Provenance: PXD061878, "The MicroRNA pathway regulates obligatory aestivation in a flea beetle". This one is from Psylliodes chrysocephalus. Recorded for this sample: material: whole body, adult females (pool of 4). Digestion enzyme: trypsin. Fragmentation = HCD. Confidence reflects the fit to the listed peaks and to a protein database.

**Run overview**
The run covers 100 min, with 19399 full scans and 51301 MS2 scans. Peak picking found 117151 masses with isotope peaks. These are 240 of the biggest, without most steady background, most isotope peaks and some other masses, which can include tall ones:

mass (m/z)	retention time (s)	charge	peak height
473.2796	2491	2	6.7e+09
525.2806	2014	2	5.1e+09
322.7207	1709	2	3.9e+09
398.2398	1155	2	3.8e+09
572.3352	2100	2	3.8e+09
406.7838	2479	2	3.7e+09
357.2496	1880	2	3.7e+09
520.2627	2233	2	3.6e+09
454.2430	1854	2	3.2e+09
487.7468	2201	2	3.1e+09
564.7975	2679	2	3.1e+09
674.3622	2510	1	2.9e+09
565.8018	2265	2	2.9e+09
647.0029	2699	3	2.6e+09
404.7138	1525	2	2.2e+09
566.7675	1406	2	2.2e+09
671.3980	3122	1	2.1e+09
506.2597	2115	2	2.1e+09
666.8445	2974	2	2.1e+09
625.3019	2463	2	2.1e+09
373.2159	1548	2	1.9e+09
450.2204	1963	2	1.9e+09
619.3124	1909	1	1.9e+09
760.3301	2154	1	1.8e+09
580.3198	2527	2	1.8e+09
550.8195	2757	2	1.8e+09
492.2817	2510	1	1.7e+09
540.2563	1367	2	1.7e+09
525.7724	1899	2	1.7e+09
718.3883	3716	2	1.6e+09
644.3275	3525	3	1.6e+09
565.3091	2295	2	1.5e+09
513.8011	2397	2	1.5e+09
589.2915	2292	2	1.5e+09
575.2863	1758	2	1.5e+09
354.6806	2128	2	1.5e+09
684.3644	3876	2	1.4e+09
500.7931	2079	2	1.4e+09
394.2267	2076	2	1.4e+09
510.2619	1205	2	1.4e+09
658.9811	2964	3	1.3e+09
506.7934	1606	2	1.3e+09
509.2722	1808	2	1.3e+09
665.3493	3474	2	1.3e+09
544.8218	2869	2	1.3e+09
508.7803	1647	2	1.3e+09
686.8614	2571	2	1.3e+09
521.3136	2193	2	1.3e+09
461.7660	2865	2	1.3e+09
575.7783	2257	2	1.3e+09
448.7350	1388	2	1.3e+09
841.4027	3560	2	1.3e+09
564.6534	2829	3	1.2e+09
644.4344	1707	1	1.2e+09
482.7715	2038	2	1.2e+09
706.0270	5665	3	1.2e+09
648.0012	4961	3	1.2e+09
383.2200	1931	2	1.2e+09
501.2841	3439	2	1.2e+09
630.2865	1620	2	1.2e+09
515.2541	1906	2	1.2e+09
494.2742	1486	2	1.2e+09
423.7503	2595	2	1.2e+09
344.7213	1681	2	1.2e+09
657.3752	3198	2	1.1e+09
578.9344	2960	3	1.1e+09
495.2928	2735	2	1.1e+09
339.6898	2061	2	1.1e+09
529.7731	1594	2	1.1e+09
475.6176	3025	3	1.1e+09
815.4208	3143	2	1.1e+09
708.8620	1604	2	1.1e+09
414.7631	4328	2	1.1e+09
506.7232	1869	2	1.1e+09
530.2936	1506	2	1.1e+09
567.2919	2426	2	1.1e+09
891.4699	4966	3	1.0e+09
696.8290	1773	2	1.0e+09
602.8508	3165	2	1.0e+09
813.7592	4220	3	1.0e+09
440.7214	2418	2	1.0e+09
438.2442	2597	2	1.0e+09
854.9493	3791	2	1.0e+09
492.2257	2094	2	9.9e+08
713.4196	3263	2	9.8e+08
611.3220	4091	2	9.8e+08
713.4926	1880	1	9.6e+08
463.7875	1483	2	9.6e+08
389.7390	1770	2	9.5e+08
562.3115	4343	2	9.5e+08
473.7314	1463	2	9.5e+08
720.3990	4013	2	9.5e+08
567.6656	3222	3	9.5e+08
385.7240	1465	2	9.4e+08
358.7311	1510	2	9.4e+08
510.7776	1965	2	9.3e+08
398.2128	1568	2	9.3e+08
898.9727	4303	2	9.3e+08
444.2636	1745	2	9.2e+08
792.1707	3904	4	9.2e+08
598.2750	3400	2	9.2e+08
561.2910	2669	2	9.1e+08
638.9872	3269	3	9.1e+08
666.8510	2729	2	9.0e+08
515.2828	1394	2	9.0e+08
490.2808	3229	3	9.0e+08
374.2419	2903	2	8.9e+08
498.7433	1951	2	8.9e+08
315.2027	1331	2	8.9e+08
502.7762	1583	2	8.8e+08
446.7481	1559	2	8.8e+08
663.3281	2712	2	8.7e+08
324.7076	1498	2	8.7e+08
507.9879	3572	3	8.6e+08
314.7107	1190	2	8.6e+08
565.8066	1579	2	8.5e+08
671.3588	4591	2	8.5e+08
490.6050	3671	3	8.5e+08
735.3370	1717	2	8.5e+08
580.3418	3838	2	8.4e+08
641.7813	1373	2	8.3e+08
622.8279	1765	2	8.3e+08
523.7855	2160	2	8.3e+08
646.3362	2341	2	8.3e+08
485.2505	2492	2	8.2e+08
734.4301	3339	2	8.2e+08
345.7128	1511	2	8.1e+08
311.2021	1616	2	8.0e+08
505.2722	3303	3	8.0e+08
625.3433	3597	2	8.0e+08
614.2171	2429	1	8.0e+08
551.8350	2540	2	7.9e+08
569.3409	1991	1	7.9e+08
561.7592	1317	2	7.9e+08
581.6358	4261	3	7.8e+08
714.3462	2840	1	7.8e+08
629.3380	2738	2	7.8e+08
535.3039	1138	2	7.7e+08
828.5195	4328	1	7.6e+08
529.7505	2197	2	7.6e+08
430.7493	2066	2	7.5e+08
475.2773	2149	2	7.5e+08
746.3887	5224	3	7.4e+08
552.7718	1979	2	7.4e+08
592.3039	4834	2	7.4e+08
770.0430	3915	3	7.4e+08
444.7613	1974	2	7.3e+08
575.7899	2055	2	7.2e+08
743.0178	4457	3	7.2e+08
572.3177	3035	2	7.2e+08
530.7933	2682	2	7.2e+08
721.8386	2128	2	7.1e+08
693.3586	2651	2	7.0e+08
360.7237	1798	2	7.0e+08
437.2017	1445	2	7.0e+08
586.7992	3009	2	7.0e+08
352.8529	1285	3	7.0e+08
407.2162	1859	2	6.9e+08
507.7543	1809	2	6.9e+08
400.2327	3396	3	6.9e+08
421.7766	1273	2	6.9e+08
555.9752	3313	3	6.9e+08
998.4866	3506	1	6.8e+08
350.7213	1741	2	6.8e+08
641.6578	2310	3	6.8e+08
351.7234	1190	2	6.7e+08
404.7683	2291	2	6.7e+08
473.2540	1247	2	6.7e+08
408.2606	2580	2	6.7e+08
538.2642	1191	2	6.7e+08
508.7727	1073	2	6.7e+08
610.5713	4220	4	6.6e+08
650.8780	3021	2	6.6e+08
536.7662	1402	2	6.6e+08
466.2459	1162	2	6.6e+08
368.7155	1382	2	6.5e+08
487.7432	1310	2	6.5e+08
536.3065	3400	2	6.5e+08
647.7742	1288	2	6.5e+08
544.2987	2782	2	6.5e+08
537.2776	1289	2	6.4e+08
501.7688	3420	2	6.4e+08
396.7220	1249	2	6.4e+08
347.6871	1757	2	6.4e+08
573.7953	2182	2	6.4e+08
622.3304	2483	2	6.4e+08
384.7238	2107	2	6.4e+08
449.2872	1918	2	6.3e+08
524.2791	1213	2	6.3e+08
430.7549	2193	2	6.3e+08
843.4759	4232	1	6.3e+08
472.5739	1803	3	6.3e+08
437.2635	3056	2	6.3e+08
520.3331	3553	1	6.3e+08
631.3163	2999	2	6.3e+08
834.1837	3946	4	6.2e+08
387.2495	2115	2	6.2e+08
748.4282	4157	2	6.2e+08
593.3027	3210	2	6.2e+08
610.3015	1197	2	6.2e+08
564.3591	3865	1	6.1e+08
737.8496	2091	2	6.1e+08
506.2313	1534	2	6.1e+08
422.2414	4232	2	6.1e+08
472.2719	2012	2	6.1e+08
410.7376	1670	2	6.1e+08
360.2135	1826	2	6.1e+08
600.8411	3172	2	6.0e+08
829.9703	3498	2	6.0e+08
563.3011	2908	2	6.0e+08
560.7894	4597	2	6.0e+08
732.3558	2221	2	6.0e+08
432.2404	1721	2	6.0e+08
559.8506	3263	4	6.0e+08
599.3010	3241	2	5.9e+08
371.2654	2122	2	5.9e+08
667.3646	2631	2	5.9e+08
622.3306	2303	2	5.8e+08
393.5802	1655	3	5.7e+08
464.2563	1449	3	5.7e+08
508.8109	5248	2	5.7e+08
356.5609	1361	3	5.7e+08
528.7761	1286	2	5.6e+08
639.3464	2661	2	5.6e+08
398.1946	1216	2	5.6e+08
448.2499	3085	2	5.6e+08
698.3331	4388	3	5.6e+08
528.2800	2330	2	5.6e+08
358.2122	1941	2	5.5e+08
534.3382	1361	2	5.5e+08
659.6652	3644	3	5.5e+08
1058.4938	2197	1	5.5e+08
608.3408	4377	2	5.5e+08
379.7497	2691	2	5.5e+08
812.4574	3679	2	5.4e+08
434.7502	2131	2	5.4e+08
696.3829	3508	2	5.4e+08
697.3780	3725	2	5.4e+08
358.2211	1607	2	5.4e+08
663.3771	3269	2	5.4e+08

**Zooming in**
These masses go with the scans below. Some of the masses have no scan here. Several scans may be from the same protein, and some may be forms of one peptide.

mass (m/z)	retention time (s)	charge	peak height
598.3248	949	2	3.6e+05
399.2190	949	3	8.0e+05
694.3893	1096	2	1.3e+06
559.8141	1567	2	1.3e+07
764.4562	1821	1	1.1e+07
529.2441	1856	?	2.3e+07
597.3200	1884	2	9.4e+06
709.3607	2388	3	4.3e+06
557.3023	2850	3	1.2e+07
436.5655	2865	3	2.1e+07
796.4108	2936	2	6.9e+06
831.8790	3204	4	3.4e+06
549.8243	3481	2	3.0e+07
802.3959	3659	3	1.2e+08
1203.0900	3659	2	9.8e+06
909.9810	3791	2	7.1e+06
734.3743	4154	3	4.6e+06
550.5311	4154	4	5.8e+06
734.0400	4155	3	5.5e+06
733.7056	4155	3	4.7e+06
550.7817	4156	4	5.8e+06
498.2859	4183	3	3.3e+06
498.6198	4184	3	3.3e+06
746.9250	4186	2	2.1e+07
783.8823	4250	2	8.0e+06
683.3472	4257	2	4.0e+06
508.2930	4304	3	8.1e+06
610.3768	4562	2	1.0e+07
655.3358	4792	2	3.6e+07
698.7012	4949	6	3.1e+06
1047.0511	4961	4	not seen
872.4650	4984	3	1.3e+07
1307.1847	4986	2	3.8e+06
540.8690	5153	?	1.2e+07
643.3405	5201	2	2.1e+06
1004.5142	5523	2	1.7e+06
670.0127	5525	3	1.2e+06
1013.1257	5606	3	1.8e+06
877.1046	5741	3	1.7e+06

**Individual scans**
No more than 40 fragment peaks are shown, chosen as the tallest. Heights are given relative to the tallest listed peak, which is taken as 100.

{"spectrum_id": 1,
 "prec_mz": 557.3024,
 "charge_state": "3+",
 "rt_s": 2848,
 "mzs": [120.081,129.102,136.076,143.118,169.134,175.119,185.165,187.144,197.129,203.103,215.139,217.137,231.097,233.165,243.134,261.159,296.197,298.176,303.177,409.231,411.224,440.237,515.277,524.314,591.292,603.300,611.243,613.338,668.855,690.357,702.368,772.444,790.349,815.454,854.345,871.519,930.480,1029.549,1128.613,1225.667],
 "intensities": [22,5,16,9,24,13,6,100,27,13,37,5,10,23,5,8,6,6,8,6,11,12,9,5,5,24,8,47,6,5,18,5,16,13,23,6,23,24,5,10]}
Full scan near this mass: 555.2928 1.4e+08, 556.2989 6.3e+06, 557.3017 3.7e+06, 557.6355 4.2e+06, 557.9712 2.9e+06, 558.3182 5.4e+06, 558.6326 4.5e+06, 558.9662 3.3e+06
Marked peaks:
- 175.119: y1
- 303.177: y2
- 440.237: y3
- 603.300: y4
- 702.368: y5
- 815.454: y6
- 930.480: y7
- 1029.549: y8
- 515.277: y8++
- 1128.613: y9
- 1225.667: y10
- 613.338: y10++
- 215.139: b2
- 668.855: y11-H2O++
- 197.129: b2-H2O
- 298.176: b3-H2O
- 187.144: a2
- 203.103: int. TE-CO
- 231.097: int. TE
- 296.197: int. PVV
- 411.224: int. PVVD
- 136.076: imm Y
Rank 1: TLTEPVVDLVYHQR
Match confidence: firm, 99%
Other candidates: none

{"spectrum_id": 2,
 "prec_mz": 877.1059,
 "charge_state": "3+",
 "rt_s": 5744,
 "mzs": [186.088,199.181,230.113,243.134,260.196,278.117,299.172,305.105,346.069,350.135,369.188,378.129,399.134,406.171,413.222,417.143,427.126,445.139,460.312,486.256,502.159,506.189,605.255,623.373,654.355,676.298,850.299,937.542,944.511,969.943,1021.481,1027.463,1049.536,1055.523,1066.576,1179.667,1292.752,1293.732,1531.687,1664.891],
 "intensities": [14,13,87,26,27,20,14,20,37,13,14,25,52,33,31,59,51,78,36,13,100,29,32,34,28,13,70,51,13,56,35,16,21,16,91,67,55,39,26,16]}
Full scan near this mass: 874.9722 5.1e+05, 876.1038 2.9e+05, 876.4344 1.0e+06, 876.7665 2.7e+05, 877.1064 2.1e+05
Marked peaks:
- 260.196: y2
- 460.312: y4
- 623.373: y5
- 937.542: y8
- 1066.576: y9
- 1179.667: y10
- 1049.536: y9-NH3
- 850.299: b8-NH3
- 299.172: int. NAI
- 406.171: int. GYNA
Rank 1: C[+57.0215]DSVGYNAISDGIPIENSLYSILK as its M+1 isotope
Match confidence: good, 85%
Other candidates: something unlisted, speculative, 15%

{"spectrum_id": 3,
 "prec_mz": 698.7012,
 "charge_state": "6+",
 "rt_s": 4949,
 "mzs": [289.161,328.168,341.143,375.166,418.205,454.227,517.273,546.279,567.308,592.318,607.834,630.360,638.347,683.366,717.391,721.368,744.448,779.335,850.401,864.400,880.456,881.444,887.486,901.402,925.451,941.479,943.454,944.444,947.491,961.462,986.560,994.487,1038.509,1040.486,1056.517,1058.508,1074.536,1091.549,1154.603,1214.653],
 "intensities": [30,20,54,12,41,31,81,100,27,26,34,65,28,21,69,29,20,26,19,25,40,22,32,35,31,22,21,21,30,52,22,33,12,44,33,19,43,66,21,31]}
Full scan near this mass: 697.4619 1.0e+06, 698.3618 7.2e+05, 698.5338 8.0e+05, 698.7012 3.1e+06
Marked peaks:
- 289.161: y2
- 418.205: y3
- 517.273: y4
- 630.360: y5
- 717.391: y6
- 880.456: y7
- 994.487: y8
- 1091.549: y9
- 546.279: y9++
- 683.366: b6
- 961.462: b8
- 1074.536: b9
- 943.454: b8-H2O
- 944.444: b8-NH3
- 1056.517: b9-H2O
- 341.143: int. PEN
- 375.166: int. PNY
- 454.227: int. LPEN
- 638.347: int. PENILA
Rank 1: LVINENYDIITLPENILAPTDDKEAVSIPNYSLVENR as its M+2 isotope
Match confidence: good, 85%
Other candidates: something unlisted, speculative, 15%

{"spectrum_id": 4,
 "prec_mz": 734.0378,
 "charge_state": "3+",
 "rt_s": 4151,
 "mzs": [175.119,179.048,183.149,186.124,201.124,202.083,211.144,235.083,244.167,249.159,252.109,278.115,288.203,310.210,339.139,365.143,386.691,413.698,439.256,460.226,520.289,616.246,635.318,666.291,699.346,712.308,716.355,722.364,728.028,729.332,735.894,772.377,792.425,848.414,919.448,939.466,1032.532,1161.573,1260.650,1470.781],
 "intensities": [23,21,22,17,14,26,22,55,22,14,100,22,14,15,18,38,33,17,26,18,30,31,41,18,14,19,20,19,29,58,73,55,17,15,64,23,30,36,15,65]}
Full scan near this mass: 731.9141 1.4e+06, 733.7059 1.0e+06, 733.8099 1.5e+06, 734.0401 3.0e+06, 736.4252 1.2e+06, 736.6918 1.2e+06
Marked peaks:
- 175.119: y1
- 520.289: y4
- 635.318: y5
- 772.377: y6
- 386.691: y6++
- 919.448: y7
- 460.226: y7++
- 1032.532: y8
- 1161.573: y9
- 1260.650: y10
- 1470.781: y12
- 735.894: y12++
- 792.425: y13++
- 252.109: b2
- 339.139: b3
- 616.246: b5
- 729.332: b6
- 413.698: b7++
- 939.466: b8
- 235.083: b2-NH3
- 712.308: b6-NH3
- 728.028: precursor-NH3+++
- 183.149: int. IP-CO
- 202.083: int. SN
- 211.144: int. IP
- 278.115: int. NY
- 310.210: int. PLV
- 365.143: int. SNY
- 439.256: int. PLVE
Rank 1: NHSNYIPLVELFHDTIMR as its M+1 isotope
Match confidence: good, 90%
Other candidates: none

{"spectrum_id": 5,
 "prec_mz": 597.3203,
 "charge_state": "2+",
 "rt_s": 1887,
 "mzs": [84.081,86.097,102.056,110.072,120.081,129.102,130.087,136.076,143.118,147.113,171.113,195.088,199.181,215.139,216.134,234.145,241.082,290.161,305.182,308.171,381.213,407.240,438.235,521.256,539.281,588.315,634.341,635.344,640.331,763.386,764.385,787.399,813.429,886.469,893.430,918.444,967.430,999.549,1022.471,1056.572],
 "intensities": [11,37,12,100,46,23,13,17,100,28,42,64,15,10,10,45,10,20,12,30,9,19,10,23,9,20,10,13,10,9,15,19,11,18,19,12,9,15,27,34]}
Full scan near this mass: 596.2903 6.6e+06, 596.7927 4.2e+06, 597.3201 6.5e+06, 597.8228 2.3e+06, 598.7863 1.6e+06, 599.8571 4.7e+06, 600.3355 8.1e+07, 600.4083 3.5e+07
Marked peaks:
- 147.113: y1
- 234.145: y2
- 381.213: y3
- 438.235: y4
- 539.281: y5
- 640.331: y6
- 787.399: y7
- 886.469: y8
- 999.549: y9
- 1056.572: y10
- 195.088: b2
- 308.171: b3
- 407.240: b4
- 813.429: b8
- 129.102: y1-H2O
- 130.087: y1-NH3
- 216.134: y2-H2O
- 290.161: b3-H2O
- 588.315: precursor-H2O++
- 143.118: int. GL-CO
- 171.113: int. GL
- 84.081: imm K-NH3
- 86.097: imm L/I
- 110.072: imm H
- 120.081: imm F
Rank 1: HGLVFTTGFSK
Match confidence: firm, 99%
Other candidates: none

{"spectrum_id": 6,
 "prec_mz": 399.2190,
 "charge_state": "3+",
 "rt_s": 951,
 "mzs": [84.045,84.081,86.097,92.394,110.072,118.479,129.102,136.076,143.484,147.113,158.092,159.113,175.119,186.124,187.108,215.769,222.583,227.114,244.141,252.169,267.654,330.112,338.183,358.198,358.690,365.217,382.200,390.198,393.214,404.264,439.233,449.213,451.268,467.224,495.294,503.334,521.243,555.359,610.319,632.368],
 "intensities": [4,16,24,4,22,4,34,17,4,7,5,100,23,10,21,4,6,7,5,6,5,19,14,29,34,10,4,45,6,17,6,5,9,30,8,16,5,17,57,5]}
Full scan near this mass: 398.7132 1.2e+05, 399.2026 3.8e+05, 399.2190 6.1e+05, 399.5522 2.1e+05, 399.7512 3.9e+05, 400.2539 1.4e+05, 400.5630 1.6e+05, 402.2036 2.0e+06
Marked peaks:
- 175.119: y1
- 404.264: y3
- 503.334: y4
- 252.169: y4++
- 632.368: y5
- 365.217: y6++
- 467.224: b4
- 158.092: y1-NH3
- 449.213: b4-H2O
- 439.233: a4
- 393.214: precursor-H2O+++
- 84.045: imm E-H2O
- 84.081: imm K-NH3
- 86.097: imm L/I
- 110.072: imm H
Rank 1: HTDIPEVTKR
Match confidence: good, 85%
Other candidates: something unlisted, speculative, 15%

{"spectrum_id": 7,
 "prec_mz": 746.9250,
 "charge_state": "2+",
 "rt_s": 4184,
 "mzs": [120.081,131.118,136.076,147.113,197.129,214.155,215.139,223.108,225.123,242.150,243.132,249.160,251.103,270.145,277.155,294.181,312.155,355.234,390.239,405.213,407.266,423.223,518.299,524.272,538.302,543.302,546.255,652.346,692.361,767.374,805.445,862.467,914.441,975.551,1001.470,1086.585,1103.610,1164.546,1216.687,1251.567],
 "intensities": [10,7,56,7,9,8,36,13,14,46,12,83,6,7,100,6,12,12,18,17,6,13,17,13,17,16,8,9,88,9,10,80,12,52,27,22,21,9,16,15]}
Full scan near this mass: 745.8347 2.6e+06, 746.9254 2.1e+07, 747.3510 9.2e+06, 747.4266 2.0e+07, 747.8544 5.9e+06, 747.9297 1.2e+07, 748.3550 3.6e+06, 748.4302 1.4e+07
Marked peaks:
- 147.113: y1
- 423.223: y3
- 524.272: y4
- 692.361: y6
- 805.445: y7
- 862.467: y8
- 975.551: y9
- 1103.610: y10
- 1216.687: y11
- 277.155: b2
- 390.239: b3
- 518.299: b4
- 405.213: y3-H2O
- 1086.585: y10-NH3
- 543.302: y10-H2O++
- 249.160: a2
- 214.155: int. IQ-CO
- 242.150: int. IQ
- 270.145: int. PAT
- 355.234: int. IQL
- 546.255: int. PATFE
- 120.081: imm F
- 136.076: imm Y
Rank 1: LYIQLGLPATFEK
Match confidence: firm, 98%
Other candidates: none

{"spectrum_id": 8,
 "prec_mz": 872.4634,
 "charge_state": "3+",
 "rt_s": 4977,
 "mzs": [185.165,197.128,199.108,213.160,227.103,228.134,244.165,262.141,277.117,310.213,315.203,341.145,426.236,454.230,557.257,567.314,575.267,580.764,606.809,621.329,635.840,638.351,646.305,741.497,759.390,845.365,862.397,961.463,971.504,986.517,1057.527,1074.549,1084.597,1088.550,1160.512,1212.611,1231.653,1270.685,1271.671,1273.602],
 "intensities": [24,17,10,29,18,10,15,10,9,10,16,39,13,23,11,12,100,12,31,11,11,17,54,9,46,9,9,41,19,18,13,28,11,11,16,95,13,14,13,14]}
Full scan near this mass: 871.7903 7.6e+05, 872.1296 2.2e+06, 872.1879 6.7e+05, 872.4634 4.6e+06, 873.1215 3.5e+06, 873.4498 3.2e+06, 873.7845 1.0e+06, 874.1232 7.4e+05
Marked peaks:
- 262.141: y2
- 575.267: y5
- 646.305: y6
- 759.390: y7
- 986.517: y9
- 1212.611: y11
- 606.809: y11++
- 213.160: b2
- 961.463: b8
- 1074.549: b9
- 557.257: y5-H2O
- 1057.527: b9-NH3
- 185.165: a2
- 199.108: int. PT
- 227.103: int. PE
- 228.134: int. IN
- 341.145: int. PEN
- 454.230: int. LPEN
- 567.314: int. PENIL
- 638.351: int. PENILA
Rank 1: LVINENYDIITLPENILAPTDDK as its M+2 isotope
Match confidence: good, 90%
Other candidates: none

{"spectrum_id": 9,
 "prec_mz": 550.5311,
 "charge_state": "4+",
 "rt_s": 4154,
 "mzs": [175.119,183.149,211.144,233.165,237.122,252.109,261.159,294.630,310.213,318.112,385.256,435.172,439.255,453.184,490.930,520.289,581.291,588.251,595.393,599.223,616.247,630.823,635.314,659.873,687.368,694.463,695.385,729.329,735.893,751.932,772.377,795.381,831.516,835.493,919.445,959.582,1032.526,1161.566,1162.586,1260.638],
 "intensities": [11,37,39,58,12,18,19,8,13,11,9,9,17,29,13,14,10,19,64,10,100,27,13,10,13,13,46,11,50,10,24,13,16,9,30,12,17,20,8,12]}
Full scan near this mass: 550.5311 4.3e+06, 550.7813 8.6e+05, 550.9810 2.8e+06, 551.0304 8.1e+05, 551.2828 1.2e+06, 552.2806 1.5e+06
Marked peaks:
- 175.119: y1
- 520.289: y4
- 635.314: y5
- 772.377: y6
- 919.445: y7
- 1032.526: y8
- 1161.566: y9
- 581.291: y9++
- 1260.638: y10
- 630.823: y10++
- 687.368: y11++
- 735.893: y12++
- 490.930: y12+++
- 252.109: b2
- 453.184: b4
- 616.247: b5
- 729.329: b6
- 435.172: b4-H2O
- 599.223: b5-NH3
- 588.251: a5
- 183.149: int. IP-CO
- 211.144: int. IP
- 233.165: int. LF-CO
- 261.159: int. LF
- 310.213: int. PLV
- 439.255: int. PLVE
Rank 1: NHSNYIPLVELFHDTIMR
Match confidence: firm, 99%
Other candidates: none

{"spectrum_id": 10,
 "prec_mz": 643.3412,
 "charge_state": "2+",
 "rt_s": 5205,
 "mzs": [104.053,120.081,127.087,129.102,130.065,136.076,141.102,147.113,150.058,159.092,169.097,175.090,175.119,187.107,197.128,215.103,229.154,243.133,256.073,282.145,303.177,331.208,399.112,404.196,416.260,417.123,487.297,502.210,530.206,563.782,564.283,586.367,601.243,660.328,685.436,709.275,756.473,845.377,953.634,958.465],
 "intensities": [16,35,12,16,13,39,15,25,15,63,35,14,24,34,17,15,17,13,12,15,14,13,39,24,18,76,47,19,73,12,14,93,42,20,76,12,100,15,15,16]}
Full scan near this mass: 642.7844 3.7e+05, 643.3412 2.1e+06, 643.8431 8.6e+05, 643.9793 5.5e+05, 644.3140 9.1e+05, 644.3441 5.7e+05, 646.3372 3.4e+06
Marked peaks:
- 175.119: y1
- 303.177: y2
- 416.260: y3
- 487.297: y4
- 586.367: y5
- 685.436: y6
- 756.473: y7
- 417.123: b3
- 530.206: b4
- 601.243: b5
- 399.112: b3-H2O
- 502.210: a4
- 159.092: imm W
Rank 1: C[+39.9949]SWLAVVALQR
Match confidence: fair, 70%
Other candidates: something unlisted, speculative, 30%

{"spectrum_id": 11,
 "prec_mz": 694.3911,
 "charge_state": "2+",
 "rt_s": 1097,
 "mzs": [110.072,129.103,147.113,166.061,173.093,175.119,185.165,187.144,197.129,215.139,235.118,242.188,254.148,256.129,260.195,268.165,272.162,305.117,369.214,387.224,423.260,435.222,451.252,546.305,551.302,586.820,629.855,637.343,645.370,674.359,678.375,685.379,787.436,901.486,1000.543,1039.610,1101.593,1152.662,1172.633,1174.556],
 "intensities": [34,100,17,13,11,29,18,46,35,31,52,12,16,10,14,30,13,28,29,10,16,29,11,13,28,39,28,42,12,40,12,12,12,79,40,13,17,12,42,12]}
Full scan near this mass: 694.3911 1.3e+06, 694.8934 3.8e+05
Marked peaks:
- 175.119: y1
- 546.305: y4
- 674.359: y5
- 787.436: y6
- 901.486: y7
- 451.252: y7++
- 1000.543: y8
- 1101.593: y9
- 551.302: y9++
- 1172.633: y10
- 586.820: y10++
- 637.343: y11++
- 215.139: b2
- 387.224: b4
- 197.129: b2-H2O
- 268.165: b3-H2O
- 369.214: b4-H2O
- 187.144: a2
- 685.379: precursor-NH3++
- 173.093: int. TA
- 254.148: int. ATV-H2O
- 272.162: int. ATV
Rank 1: ITATVNIQENKR as its M+1 isotope
Match confidence: firm, 99%
Other candidates: none

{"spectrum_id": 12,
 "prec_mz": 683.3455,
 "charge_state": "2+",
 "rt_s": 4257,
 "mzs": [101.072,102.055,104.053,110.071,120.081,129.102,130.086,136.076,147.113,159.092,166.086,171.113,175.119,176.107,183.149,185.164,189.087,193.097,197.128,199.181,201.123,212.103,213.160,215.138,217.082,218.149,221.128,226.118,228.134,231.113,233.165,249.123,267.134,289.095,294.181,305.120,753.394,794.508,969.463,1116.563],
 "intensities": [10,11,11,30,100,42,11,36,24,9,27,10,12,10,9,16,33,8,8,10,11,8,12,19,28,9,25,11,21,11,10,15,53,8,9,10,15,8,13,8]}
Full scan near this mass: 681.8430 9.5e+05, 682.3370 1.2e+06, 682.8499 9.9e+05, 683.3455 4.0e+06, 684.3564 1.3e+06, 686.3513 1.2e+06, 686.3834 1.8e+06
Marked peaks:
- 166.086: y1
- 267.134: y2
- 228.134: b2
- 249.123: y2-H2O
- 969.463: b9-NH3
- 101.072: imm Q
- 120.081: imm F
Rank 1: LNNSGLC[+57.0215]QVITF
Match confidence: fair, 65%
Other candidates: something unlisted, speculative, 35%

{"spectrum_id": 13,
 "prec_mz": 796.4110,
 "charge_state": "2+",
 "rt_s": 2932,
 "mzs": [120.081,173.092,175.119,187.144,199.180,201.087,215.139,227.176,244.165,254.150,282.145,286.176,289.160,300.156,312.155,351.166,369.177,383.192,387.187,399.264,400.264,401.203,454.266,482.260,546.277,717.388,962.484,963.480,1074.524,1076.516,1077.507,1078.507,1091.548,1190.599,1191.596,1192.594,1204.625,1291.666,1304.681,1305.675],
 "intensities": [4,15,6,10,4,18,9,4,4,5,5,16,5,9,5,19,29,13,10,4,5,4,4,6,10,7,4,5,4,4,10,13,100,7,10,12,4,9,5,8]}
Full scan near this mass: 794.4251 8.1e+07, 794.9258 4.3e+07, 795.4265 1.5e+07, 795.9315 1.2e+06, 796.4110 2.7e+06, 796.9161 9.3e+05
Marked peaks:
- 175.119: y1
- 289.160: y2
- 717.388: y6
- 1091.548: y9
- 546.277: y9++
- 1204.625: y10
- 1291.666: y11
- 201.087: b2
- 300.156: b3
- 387.187: b4
- 1074.524: y9-NH3
- 282.145: b3-H2O
- 369.177: b4-H2O
- 482.260: b5-H2O
- 173.092: a2
Rank 1: EAVSIPNYSLVENR as its M+1 isotope
Match confidence: firm, 99%
Other candidates: none

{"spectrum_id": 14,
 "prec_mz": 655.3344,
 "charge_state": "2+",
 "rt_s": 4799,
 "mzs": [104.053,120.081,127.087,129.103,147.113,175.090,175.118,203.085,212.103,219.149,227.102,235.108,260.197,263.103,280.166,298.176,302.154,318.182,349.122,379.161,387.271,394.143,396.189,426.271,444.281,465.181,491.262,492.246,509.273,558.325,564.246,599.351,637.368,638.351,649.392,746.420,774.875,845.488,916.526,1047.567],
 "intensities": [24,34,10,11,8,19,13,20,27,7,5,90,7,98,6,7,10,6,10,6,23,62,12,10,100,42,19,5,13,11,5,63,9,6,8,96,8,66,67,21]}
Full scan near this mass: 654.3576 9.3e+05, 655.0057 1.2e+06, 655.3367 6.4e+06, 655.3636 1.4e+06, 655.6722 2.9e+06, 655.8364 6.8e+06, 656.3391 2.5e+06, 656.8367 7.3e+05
Marked peaks:
- 175.118: y1
- 387.271: y3
- 599.351: y5
- 746.420: y6
- 845.488: y7
- 916.526: y8
- 1047.567: y9
- 263.103: b2
- 394.143: b3
- 465.181: b4
- 564.246: b5
- 235.108: a2
- 175.090: int. MA-CO
- 203.085: int. MA
- 302.154: int. MAV
- 318.182: int. AVF
- 104.053: imm M
- 120.081: imm F
Rank 1: DFMAVFPDIVR
Match confidence: firm, 99%
Other candidates: none

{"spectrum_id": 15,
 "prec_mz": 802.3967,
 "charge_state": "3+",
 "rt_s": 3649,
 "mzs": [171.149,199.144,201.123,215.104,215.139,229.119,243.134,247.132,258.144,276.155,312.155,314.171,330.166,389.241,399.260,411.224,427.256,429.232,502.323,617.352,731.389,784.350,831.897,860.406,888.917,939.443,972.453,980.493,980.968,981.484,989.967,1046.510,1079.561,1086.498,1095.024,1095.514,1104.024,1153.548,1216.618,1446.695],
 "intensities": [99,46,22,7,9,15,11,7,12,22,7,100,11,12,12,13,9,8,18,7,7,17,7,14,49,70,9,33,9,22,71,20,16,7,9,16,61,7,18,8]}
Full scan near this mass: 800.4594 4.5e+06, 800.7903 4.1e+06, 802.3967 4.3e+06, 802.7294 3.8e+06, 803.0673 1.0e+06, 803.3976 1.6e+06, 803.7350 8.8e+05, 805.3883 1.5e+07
Marked peaks:
- 276.155: y2
- 389.241: y3
- 502.323: y4
- 617.352: y5
- 980.493: y8
- 1079.561: y9
- 1216.618: y10
- 1446.695: y12
- 831.897: y14++
- 860.406: y15++
- 888.917: y16++
- 939.443: y17++
- 989.967: y18++
- 1046.510: y19++
- 1104.024: y20++
- 1153.548: y21++
- 199.144: b2
- 314.171: b3
- 427.256: b4
- 258.144: y2-H2O
- 980.968: y18-H2O++
- 1095.024: y20-H2O++
- 1095.514: y20-NH3++
- 171.149: a2
- 399.260: a4
- 201.123: int. DL-CO
- 215.104: int. VD
- 215.139: int. LT
- 229.119: int. DL
- 243.134: int. LE
- 312.155: int. DLT-H2O
- 330.166: int. DLT
- 429.232: int. VDLT
Rank 1: VVDLTTGGSETEHVSFEDLLEK
Match confidence: firm, 99%
Other candidates: none

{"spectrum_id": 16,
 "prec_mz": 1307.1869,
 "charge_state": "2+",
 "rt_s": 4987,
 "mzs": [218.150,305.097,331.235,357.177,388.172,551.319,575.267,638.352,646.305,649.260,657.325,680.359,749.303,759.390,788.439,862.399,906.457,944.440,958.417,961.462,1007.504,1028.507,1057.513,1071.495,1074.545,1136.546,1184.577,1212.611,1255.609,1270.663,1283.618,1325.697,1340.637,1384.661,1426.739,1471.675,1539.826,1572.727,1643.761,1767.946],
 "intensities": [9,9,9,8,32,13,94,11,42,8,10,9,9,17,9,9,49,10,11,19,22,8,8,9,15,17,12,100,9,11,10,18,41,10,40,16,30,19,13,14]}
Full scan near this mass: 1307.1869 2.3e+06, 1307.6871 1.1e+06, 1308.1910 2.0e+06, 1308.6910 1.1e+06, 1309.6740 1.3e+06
Marked peaks:
- 575.267: y5
- 646.305: y6
- 759.390: y7
- 1212.611: y11
- 1325.697: y12
- 1426.739: y13
- 1539.826: y14
- 1767.946: y16
- 961.462: b8
- 1074.545: b9
- 551.319: b5-H2O
- 944.440: b8-NH3
- 1057.513: b9-NH3
- 1270.663: b11-H2O
- 357.177: int. INE
- 638.352: int. PENILA
Rank 1: LVINENYDIITLPENILAPTDDK
Match confidence: good, 90%
Other candidates: none

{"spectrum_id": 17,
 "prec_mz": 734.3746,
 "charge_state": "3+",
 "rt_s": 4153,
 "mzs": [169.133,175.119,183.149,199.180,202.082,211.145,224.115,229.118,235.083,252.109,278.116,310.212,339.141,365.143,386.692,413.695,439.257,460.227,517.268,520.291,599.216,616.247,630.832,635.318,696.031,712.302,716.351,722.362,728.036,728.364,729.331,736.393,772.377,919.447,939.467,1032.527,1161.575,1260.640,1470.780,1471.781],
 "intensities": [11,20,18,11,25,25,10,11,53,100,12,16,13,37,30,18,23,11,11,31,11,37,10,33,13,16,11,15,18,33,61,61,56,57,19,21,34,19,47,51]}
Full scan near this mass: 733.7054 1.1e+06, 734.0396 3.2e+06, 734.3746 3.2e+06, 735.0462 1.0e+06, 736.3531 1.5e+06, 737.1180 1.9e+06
Marked peaks:
- 175.119: y1
- 520.291: y4
- 635.318: y5
- 772.377: y6
- 386.692: y6++
- 919.447: y7
- 460.227: y7++
- 1032.527: y8
- 1161.575: y9
- 1260.640: y10
- 1470.780: y12
- 252.109: b2
- 339.141: b3
- 616.247: b5
- 729.331: b6
- 413.695: b7++
- 939.467: b8
- 235.083: b2-NH3
- 599.216: b5-NH3
- 712.302: b6-NH3
- 224.115: a2
- 728.036: precursor-NH3+++
- 183.149: int. IP-CO
- 202.082: int. SN
- 211.145: int. IP
- 229.118: int. VE
- 278.116: int. NY
- 310.212: int. PLV
- 365.143: int. SNY
- 439.257: int. PLVE
- 728.364: precursor-NH3+++ isotope
- 1471.781: y12 isotope
Rank 1: NHSNYIPLVELFHDTIMR as its M+2 isotope
Match confidence: firm, 99%
Other candidates: none

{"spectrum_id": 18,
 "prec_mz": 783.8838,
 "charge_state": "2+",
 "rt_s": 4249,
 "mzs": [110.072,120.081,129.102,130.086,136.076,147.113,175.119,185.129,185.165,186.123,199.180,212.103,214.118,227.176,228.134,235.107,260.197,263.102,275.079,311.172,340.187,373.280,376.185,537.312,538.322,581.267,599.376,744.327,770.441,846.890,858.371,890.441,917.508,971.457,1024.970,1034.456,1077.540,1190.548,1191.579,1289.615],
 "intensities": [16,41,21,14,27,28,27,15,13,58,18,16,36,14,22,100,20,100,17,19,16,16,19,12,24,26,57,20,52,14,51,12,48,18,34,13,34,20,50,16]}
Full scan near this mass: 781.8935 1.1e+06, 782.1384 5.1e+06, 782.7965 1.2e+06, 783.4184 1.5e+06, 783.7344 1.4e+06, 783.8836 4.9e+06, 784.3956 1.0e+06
Marked peaks:
- 147.113: y1
- 260.197: y2
- 373.280: y3
- 599.376: y5
- 770.441: y7
- 917.508: y8
- 1077.540: y9
- 1191.579: y10
- 263.102: b2
- 376.185: b3
- 129.102: y1-H2O
- 130.086: y1-NH3
- 235.107: a2
- 199.180: int. LI-CO
- 212.103: int. NP
- 227.176: int. LI
- 228.134: int. LN
- 275.079: int. NC[+57.0215]
- 340.187: int. PEL
- 120.081: imm F
Rank 1: DFLNC[+57.0215]FGNPELIK
Match confidence: firm, 99%
Other candidates: none

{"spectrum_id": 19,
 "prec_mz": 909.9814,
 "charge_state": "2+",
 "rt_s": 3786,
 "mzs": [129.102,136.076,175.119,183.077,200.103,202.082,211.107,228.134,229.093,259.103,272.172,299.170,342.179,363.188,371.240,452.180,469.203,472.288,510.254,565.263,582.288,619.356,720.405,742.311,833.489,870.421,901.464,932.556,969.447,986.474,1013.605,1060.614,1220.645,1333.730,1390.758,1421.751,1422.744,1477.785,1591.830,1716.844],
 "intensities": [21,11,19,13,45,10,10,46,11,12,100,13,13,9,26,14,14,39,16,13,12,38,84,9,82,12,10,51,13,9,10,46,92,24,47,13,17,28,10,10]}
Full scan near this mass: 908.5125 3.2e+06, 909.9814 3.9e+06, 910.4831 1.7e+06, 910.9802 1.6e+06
Marked peaks:
- 175.119: y1
- 272.172: y2
- 371.240: y3
- 472.288: y4
- 619.356: y5
- 720.405: y6
- 833.489: y7
- 932.556: y8
- 1060.614: y9
- 1220.645: y10
- 1333.730: y11
- 1390.758: y12
- 1477.785: y13
- 1591.830: y14
- 228.134: b2
- 342.179: b3
- 986.474: b9
- 211.107: b2-NH3
- 469.203: b5-NH3
- 582.288: b6-NH3
- 969.447: b9-NH3
- 901.464: precursor-NH3++
- 202.082: int. NS
- 229.093: int. NN
- 259.103: int. NSG
Rank 1: LNNSGLC[+57.0215]QVITFTVPR
Match confidence: firm, 99%
Other candidates: none

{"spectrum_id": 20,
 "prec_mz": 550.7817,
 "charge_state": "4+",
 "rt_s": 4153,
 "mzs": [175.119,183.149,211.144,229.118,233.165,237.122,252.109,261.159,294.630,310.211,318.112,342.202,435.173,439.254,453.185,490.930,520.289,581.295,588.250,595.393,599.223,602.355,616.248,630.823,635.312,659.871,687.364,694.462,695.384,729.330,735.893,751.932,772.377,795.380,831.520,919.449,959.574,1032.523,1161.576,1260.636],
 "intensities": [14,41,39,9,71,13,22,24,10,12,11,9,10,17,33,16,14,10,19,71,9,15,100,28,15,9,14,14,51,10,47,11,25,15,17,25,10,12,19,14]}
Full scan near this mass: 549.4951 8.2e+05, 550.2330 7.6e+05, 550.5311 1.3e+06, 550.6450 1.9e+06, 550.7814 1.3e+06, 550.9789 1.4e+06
Marked peaks:
- 175.119: y1
- 520.289: y4
- 635.312: y5
- 772.377: y6
- 919.449: y7
- 1032.523: y8
- 1161.576: y9
- 581.295: y9++
- 1260.636: y10
- 630.823: y10++
- 687.364: y11++
- 735.893: y12++
- 490.930: y12+++
- 252.109: b2
- 453.185: b4
- 616.248: b5
- 729.330: b6
- 435.173: b4-H2O
- 599.223: b5-NH3
- 588.250: a5
- 183.149: int. IP-CO
- 211.144: int. IP
- 229.118: int. VE
- 233.165: int. LF-CO
- 261.159: int. LF
- 310.211: int. PLV
- 342.202: int. LVE
- 439.254: int. PLVE
Rank 1: NHSNYIPLVELFHDTIMR as its M+1 isotope
Match confidence: good, 90%
Other candidates: none

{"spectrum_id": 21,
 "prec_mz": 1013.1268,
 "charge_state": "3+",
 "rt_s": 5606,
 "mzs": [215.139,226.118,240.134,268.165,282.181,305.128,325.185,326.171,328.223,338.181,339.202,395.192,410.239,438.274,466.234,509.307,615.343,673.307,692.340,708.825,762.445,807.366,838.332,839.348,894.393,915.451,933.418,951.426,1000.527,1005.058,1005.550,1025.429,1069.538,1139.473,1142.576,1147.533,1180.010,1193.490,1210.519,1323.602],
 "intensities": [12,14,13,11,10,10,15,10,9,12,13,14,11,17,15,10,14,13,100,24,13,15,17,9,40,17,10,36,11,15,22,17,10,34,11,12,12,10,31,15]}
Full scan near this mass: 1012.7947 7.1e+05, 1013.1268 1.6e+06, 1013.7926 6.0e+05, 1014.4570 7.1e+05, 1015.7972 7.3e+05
Marked peaks:
- 338.181: y2
- 466.234: y3
- 692.340: y5
- 807.366: y6
- 894.393: y7
- 1025.429: y8
- 1139.473: y9
- 1210.519: y10
- 1323.602: y11
- 838.332: b7
- 951.426: b8
- 1147.533: b10
- 1193.490: y10-NH3
- 933.418: b8-H2O
- 215.139: int. TL
- 326.171: int. PVE
- 339.202: int. QLP
Rank 1: N[+0.9840]GYC[+57.0215]TLQLPVESAMFLANMSDPEQYR as its M+2 isotope
Match confidence: good, 85%
Other candidates: something unlisted, speculative, 15%

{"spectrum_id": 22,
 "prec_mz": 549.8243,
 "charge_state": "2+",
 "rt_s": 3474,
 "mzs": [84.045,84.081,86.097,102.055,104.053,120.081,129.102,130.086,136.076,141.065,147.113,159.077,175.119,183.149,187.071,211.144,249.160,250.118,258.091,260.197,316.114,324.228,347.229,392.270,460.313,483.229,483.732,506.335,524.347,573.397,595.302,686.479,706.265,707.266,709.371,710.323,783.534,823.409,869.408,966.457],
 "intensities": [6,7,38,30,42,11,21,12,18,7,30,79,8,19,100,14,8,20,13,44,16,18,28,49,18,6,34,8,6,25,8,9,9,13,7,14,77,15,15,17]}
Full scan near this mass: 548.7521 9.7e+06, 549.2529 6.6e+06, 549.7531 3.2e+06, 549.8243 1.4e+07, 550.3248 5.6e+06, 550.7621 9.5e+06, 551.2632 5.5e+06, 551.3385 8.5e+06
Marked peaks:
- 147.113: y1
- 260.197: y2
- 347.229: y3
- 460.313: y4
- 573.397: y5
- 686.479: y6
- 783.534: y7
- 392.270: y7++
- 187.071: b2
- 316.114: b3
- 129.102: y1-H2O
- 130.086: y1-NH3
- 159.077: a2
- 183.149: int. PI-CO
- 211.144: int. PI
- 324.228: int. PIL
- 524.347: int. PILIS
- 84.045: imm E-H2O
- 84.081: imm K-NH3
- 86.097: imm L/I
- 102.055: imm E
Rank 1: DAEPILISLK
Match confidence: firm, 99%
Other candidates: none

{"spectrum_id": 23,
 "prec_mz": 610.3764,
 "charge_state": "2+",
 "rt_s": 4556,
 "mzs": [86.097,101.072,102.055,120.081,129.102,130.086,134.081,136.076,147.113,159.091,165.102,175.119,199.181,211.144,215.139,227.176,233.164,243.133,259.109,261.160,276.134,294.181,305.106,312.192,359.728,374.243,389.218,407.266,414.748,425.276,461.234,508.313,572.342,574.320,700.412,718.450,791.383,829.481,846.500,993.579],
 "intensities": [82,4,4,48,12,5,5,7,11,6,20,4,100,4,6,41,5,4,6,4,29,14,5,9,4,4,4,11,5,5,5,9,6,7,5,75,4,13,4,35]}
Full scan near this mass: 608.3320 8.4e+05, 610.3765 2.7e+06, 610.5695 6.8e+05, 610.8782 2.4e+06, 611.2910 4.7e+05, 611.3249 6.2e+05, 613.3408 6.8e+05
Marked peaks:
- 147.113: y1
- 294.181: y2
- 407.266: y3
- 508.313: y4
- 718.450: y6
- 359.728: y6++
- 846.500: y7
- 993.579: y8
- 227.176: b2
- 374.243: b3
- 129.102: y1-H2O
- 130.086: y1-NH3
- 829.481: y7-NH3
- 414.748: y7-H2O++
- 199.181: a2
- 211.144: int. PL
- 215.139: int. LT
- 233.164: int. IF-CO
- 261.160: int. IF
- 276.134: int. FQ
- 312.192: int. PLT
- 389.218: int. IFQ
- 425.276: int. PLTL
- 572.342: int. PLTLF
- 86.097: imm L/I
- 101.072: imm Q
- 120.081: imm F
Rank 1: LIFQPLTLFK
Match confidence: firm, 99%
Other candidates: none

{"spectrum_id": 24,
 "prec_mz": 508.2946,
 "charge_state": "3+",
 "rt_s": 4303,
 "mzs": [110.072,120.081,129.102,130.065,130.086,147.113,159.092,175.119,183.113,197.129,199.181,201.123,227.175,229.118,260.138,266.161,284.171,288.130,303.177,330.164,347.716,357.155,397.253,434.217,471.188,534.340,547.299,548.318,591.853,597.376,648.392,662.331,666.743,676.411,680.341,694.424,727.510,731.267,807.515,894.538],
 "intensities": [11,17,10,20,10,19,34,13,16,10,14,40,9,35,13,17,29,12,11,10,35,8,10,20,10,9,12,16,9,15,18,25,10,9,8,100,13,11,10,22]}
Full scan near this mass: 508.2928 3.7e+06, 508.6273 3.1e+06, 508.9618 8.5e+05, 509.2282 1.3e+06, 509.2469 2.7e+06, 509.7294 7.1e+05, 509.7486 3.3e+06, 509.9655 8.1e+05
Marked peaks:
- 147.113: y1
- 284.171: y2
- 397.253: y3
- 597.376: y5
- 694.424: y6
- 347.716: y6++
- 807.515: y7
- 894.538: y8
- 229.118: b2
- 129.102: y1-H2O
- 130.086: y1-NH3
- 266.161: y2-H2O
- 676.411: y6-H2O
- 201.123: a2
- 199.181: int. LL-CO
- 227.175: int. LL
- 330.164: int. DLT
- 548.318: int. PSLLH
- 110.072: imm H
- 159.092: imm W
Rank 1: LDLTWSLPSLLHK
Match confidence: firm, 99%
Other candidates: none

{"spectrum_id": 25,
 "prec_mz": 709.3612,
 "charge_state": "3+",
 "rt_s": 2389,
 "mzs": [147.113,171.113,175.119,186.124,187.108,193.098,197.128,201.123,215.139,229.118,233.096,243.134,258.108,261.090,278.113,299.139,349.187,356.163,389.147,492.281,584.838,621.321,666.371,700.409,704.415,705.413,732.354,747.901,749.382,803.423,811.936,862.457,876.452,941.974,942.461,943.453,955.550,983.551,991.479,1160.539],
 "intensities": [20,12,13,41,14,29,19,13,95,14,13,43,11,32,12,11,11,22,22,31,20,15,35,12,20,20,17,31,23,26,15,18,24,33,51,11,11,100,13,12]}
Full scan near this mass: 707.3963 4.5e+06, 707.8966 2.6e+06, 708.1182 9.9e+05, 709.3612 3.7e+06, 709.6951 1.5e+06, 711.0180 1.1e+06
Marked peaks:
- 147.113: y1
- 983.551: y10
- 492.281: y10++
- 584.838: y12++
- 666.371: y13++
- 747.901: y14++
- 811.936: y15++
- 876.452: y16++
- 941.974: y17++
- 243.134: b2
- 803.423: y15-NH3++
- 356.163: b3-H2O
- 215.139: a2
- 171.113: int. AV
- 186.124: int. GK
- 233.096: int. ME-CO
- 258.108: int. EQ
- 261.090: int. ME
- 349.187: int. YGK
- 389.147: int. MEQ
Rank 1: EIMEQYYGKPGEAAVQAIK as its M+1 isotope
Match confidence: good, 90%
Other candidates: none

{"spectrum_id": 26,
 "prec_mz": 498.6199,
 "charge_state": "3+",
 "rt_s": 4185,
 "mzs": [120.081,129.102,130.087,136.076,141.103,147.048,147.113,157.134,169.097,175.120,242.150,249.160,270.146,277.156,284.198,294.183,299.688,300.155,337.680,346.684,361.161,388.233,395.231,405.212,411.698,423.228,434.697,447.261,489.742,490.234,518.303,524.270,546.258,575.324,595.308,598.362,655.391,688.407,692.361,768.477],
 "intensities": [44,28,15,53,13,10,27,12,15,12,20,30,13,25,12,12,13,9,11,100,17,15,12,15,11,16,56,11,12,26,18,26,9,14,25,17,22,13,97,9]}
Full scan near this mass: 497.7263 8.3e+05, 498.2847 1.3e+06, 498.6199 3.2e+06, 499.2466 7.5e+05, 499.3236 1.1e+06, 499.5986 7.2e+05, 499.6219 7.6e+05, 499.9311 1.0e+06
Marked peaks:
- 147.113: y1
- 423.228: y3
- 524.270: y4
- 595.308: y5
- 692.361: y6
- 346.684: y6++
- 277.156: b2
- 518.303: b4
- 688.407: b6
- 129.102: y1-H2O
- 130.087: y1-NH3
- 405.212: y3-H2O
- 337.680: y6-H2O++
- 249.160: a2
- 141.103: int. PA-CO
- 169.097: int. PA
- 242.150: int. IQ
- 270.146: int. PAT
- 284.198: int. LGL
- 546.258: int. PATFE
- 120.081: imm F
- 136.076: imm Y
Rank 1: LYIQLGLPATFEK as its M+1 isotope
Match confidence: firm, 98%
Other candidates: none

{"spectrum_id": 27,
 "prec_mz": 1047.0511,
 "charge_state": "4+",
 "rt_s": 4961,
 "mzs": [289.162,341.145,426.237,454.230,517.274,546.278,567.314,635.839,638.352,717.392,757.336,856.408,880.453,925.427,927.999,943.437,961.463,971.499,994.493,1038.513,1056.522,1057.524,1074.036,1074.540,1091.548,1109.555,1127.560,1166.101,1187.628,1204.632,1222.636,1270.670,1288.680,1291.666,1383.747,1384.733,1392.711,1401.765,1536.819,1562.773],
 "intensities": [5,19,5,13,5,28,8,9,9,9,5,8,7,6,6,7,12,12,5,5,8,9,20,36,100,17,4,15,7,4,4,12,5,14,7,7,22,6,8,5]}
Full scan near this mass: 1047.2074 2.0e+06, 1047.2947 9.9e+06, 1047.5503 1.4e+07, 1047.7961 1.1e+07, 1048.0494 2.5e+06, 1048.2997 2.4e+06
Marked peaks:
- 289.162: y2
- 517.274: y4
- 717.392: y6
- 880.453: y7
- 994.493: y8
- 1091.548: y9
- 546.278: y9++
- 1204.632: y10
- 1291.666: y11
- 1074.036: y19++
- 1109.555: y20++
- 1166.101: y21++
- 1222.636: y22++
- 1392.711: y25++
- 961.463: b8
- 1074.540: b9
- 1187.628: b10
- 1288.680: b11
- 1401.765: b12
- 1057.524: b9-NH3
- 1270.670: b11-H2O
- 1383.747: b12-H2O
- 1384.733: b12-NH3
- 341.145: int. PEN
- 454.230: int. LPEN
- 567.314: int. PENIL
- 638.352: int. PENILA
Rank 1: LVINENYDIITLPENILAPTDDKEAVSIPNYSLVENR
Match confidence: good, 90%
Other candidates: none

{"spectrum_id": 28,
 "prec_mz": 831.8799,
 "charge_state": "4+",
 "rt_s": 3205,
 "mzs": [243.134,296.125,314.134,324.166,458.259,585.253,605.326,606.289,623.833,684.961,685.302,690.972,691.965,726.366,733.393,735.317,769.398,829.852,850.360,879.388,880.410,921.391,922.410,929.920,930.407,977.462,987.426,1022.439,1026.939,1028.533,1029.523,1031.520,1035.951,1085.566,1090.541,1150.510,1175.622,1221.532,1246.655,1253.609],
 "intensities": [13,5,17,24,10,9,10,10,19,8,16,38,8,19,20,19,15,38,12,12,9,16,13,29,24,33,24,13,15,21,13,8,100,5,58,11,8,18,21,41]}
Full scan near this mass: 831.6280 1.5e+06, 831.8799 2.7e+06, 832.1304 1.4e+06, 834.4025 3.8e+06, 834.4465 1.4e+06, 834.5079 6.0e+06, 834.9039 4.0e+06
Marked peaks:
- 606.289: y5
- 735.317: y6
- 850.360: y7
- 921.391: y8
- 1022.439: y9
- 1150.510: y10
- 1221.532: y11
- 829.852: y15++
- 879.388: y16++
- 929.920: y17++
- 987.426: y18++
- 1035.951: y19++
- 690.972: y19+++
- 458.259: b4
- 605.326: b5
- 733.393: b6
- 977.462: b8
- 1090.541: b9
- 1253.609: b10
- 1026.939: y19-H2O++
- 243.134: int. EL
- 296.125: int. PDT-H2O
- 314.134: int. PDT
- 585.253: int. PDTVGD
Rank 1: KSELFQEDLYPDTVGDQHAQTADEWMGGR as its M+1 isotope
Match confidence: firm, 99%
Other candidates: none

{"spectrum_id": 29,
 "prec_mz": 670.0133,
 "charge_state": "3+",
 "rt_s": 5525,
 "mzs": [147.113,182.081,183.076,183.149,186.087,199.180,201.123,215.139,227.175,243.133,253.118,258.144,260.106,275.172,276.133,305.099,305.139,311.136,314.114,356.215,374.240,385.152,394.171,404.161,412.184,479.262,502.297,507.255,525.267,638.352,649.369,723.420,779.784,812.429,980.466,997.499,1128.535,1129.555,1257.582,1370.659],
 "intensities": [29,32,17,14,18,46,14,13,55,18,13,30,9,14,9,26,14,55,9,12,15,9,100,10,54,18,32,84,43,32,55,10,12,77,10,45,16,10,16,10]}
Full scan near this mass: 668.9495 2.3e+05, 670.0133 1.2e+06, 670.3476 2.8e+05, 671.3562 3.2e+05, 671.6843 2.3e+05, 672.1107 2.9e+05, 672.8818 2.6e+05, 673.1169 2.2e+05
Marked peaks:
- 147.113: y1
- 275.172: y2
- 374.240: y3
- 502.297: y4
- 649.369: y5
- 812.429: y6
- 997.499: y8
- 1128.535: y9
- 1257.582: y10
- 1370.659: y11
- 183.076: b2
- 311.136: b3
- 412.184: b4
- 525.267: b5
- 638.352: b6
- 258.144: y2-NH3
- 980.466: y8-NH3
- 394.171: b4-H2O
- 507.255: b5-H2O
- 186.087: int. GQ
- 199.180: int. IL-CO
- 215.139: int. TI
- 227.175: int. IL
- 243.133: int. LE
- 276.133: int. FQ
- 356.215: int. LLE
Rank 1: [-17.0265]-QAQTILLEMGQYFQVQK
Match confidence: firm, 99%
Other candidates: none

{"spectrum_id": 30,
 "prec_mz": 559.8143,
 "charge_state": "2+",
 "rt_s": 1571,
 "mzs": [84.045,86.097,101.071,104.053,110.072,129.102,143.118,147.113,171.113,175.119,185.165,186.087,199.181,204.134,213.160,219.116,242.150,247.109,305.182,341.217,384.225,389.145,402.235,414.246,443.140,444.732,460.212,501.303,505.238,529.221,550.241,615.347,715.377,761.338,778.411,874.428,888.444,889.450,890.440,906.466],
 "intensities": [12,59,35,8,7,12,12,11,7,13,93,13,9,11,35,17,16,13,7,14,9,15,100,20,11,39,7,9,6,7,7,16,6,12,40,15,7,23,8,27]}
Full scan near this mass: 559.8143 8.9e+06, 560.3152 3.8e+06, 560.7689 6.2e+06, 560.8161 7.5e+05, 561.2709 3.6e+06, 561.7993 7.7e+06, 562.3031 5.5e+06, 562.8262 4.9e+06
Marked peaks:
- 147.113: y1
- 204.134: y2
- 305.182: y3
- 402.235: y4
- 501.303: y5
- 615.347: y6
- 778.411: y7
- 906.466: y8
- 213.160: b2
- 341.217: b3
- 129.102: y1-H2O
- 384.225: y4-H2O
- 242.150: y5-H2O++
- 444.732: y8-H2O++
- 185.165: a2
- 505.238: int. QYNV
- 84.045: imm Q-NH3
- 86.097: imm L/I
- 101.071: imm Q
Rank 1: VLQYNVPTGK
Match confidence: firm, 99%
Other candidates: none

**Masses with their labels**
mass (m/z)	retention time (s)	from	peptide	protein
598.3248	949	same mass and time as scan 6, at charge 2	HTDIPEVTKR	ids2
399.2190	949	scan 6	HTDIPEVTKR	ids2
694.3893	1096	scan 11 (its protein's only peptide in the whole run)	ITATVNIQENKR as its M+1 isotope	mitogen-activated protein kinase kinase (A0A9P0GH98) (rests on one peptide)
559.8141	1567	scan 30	VLQYNVPTGK	ids2
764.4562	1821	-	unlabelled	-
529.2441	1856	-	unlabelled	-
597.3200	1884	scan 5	HGLVFTTGFSK	Coronin (A0A9P0CIT1)
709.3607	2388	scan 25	EIMEQYYGKPGEAAVQAIK as its M+1 isotope	ids2
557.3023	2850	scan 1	TLTEPVVDLVYHQR	Coronin (A0A9P0CIT1)
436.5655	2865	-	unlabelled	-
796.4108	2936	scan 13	EAVSIPNYSLVENR as its M+1 isotope	Troponin I (A0A9P0G3I4)
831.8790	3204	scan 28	KSELFQEDLYPDTVGDQHAQTADEWMGGR as its M+1 isotope	Coronin (A0A9P0CIT1)
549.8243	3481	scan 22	DAEPILISLK	Coronin (A0A9P0CIT1)
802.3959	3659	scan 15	VVDLTTGGSETEHVSFEDLLEK	Troponin I (A0A9P0G3I4)
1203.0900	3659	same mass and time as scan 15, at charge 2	VVDLTTGGSETEHVSFEDLLEK	Troponin I (A0A9P0G3I4)
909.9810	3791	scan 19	LNNSGLC[+57.0215]QVITFTVPR	Coronin (A0A9P0CIT1)
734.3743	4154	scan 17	NHSNYIPLVELFHDTIMR as its M+2 isotope	a variant or close relative of ids2
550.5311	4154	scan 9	NHSNYIPLVELFHDTIMR	a variant or close relative of ids2
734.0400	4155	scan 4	NHSNYIPLVELFHDTIMR as its M+1 isotope	a variant or close relative of ids2
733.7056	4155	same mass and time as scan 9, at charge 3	NHSNYIPLVELFHDTIMR	a variant or close relative of ids2
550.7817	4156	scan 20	NHSNYIPLVELFHDTIMR as its M+1 isotope	a variant or close relative of ids2
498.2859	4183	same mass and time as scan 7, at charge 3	LYIQLGLPATFEK	ids2
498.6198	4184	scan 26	LYIQLGLPATFEK as its M+1 isotope	ids2
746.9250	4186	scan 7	LYIQLGLPATFEK	ids2
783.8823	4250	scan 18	DFLNC[+57.0215]FGNPELIK	ids2
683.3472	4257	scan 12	LNNSGLC[+57.0215]QVITF (uncertain)	Coronin (A0A9P0CIT1), if the peptide is right
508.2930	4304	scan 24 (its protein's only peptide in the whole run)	LDLTWSLPSLLHK	Nardilysin (A0A9P0DAE2) (rests on one peptide)
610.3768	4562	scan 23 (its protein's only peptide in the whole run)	LIFQPLTLFK	Cleft lip and palate associated transmembrane protein (A0A9P0CX37) (rests on one peptide)
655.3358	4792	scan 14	DFMAVFPDIVR	ids2
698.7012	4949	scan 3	LVINENYDIITLPENILAPTDDKEAVSIPNYSLVENR as its M+2 isotope	Troponin I (A0A9P0G3I4)
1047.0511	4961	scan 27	LVINENYDIITLPENILAPTDDKEAVSIPNYSLVENR	Troponin I (A0A9P0G3I4)
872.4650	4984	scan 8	LVINENYDIITLPENILAPTDDK as its M+2 isotope	Troponin I (A0A9P0G3I4)
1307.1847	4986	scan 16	LVINENYDIITLPENILAPTDDK	Troponin I (A0A9P0G3I4)
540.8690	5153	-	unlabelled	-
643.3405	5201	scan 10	C[+39.9949]SWLAVVALQR (uncertain)	ids2, if the peptide is right
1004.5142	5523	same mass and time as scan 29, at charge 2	[-17.0265]-QAQTILLEMGQYFQVQK	ids2
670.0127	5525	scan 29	[-17.0265]-QAQTILLEMGQYFQVQK	ids2
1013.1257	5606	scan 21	N[+0.9840]GYC[+57.0215]TLQLPVESAMFLANMSDPEQYR as its M+2 isotope	ids2
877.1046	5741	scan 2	C[+57.0215]DSVGYNAISDGIPIENSLYSILK as its M+1 isotope	ids2

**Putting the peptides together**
- Scans 1, 5, 19, 22 and 28: 5 peptides of Coronin (PSYICH_LOCUS3193, A0A9P0CIT1). These scans cover residues 119-132, 228-238 and 337-391 of its 508 residues. Scan 12 may belong here too.
- Scans 2, 4, 6, 7, 9, 14, 17, 18, 20, 21, 25, 26, 29 and 30: 10 peptides of Isopentenyl diphosphate synthase (ids2, A0A140AZ57) or of its close relatives. Scan 10 may belong here too.
- Scans 3, 8, 13, 15, 16 and 27: 4 peptides of Troponin I (PSYICH_LOCUS2233, A0A9P0G3I4). These scans cover residues 312-348 and 367-388 of its 569 residues.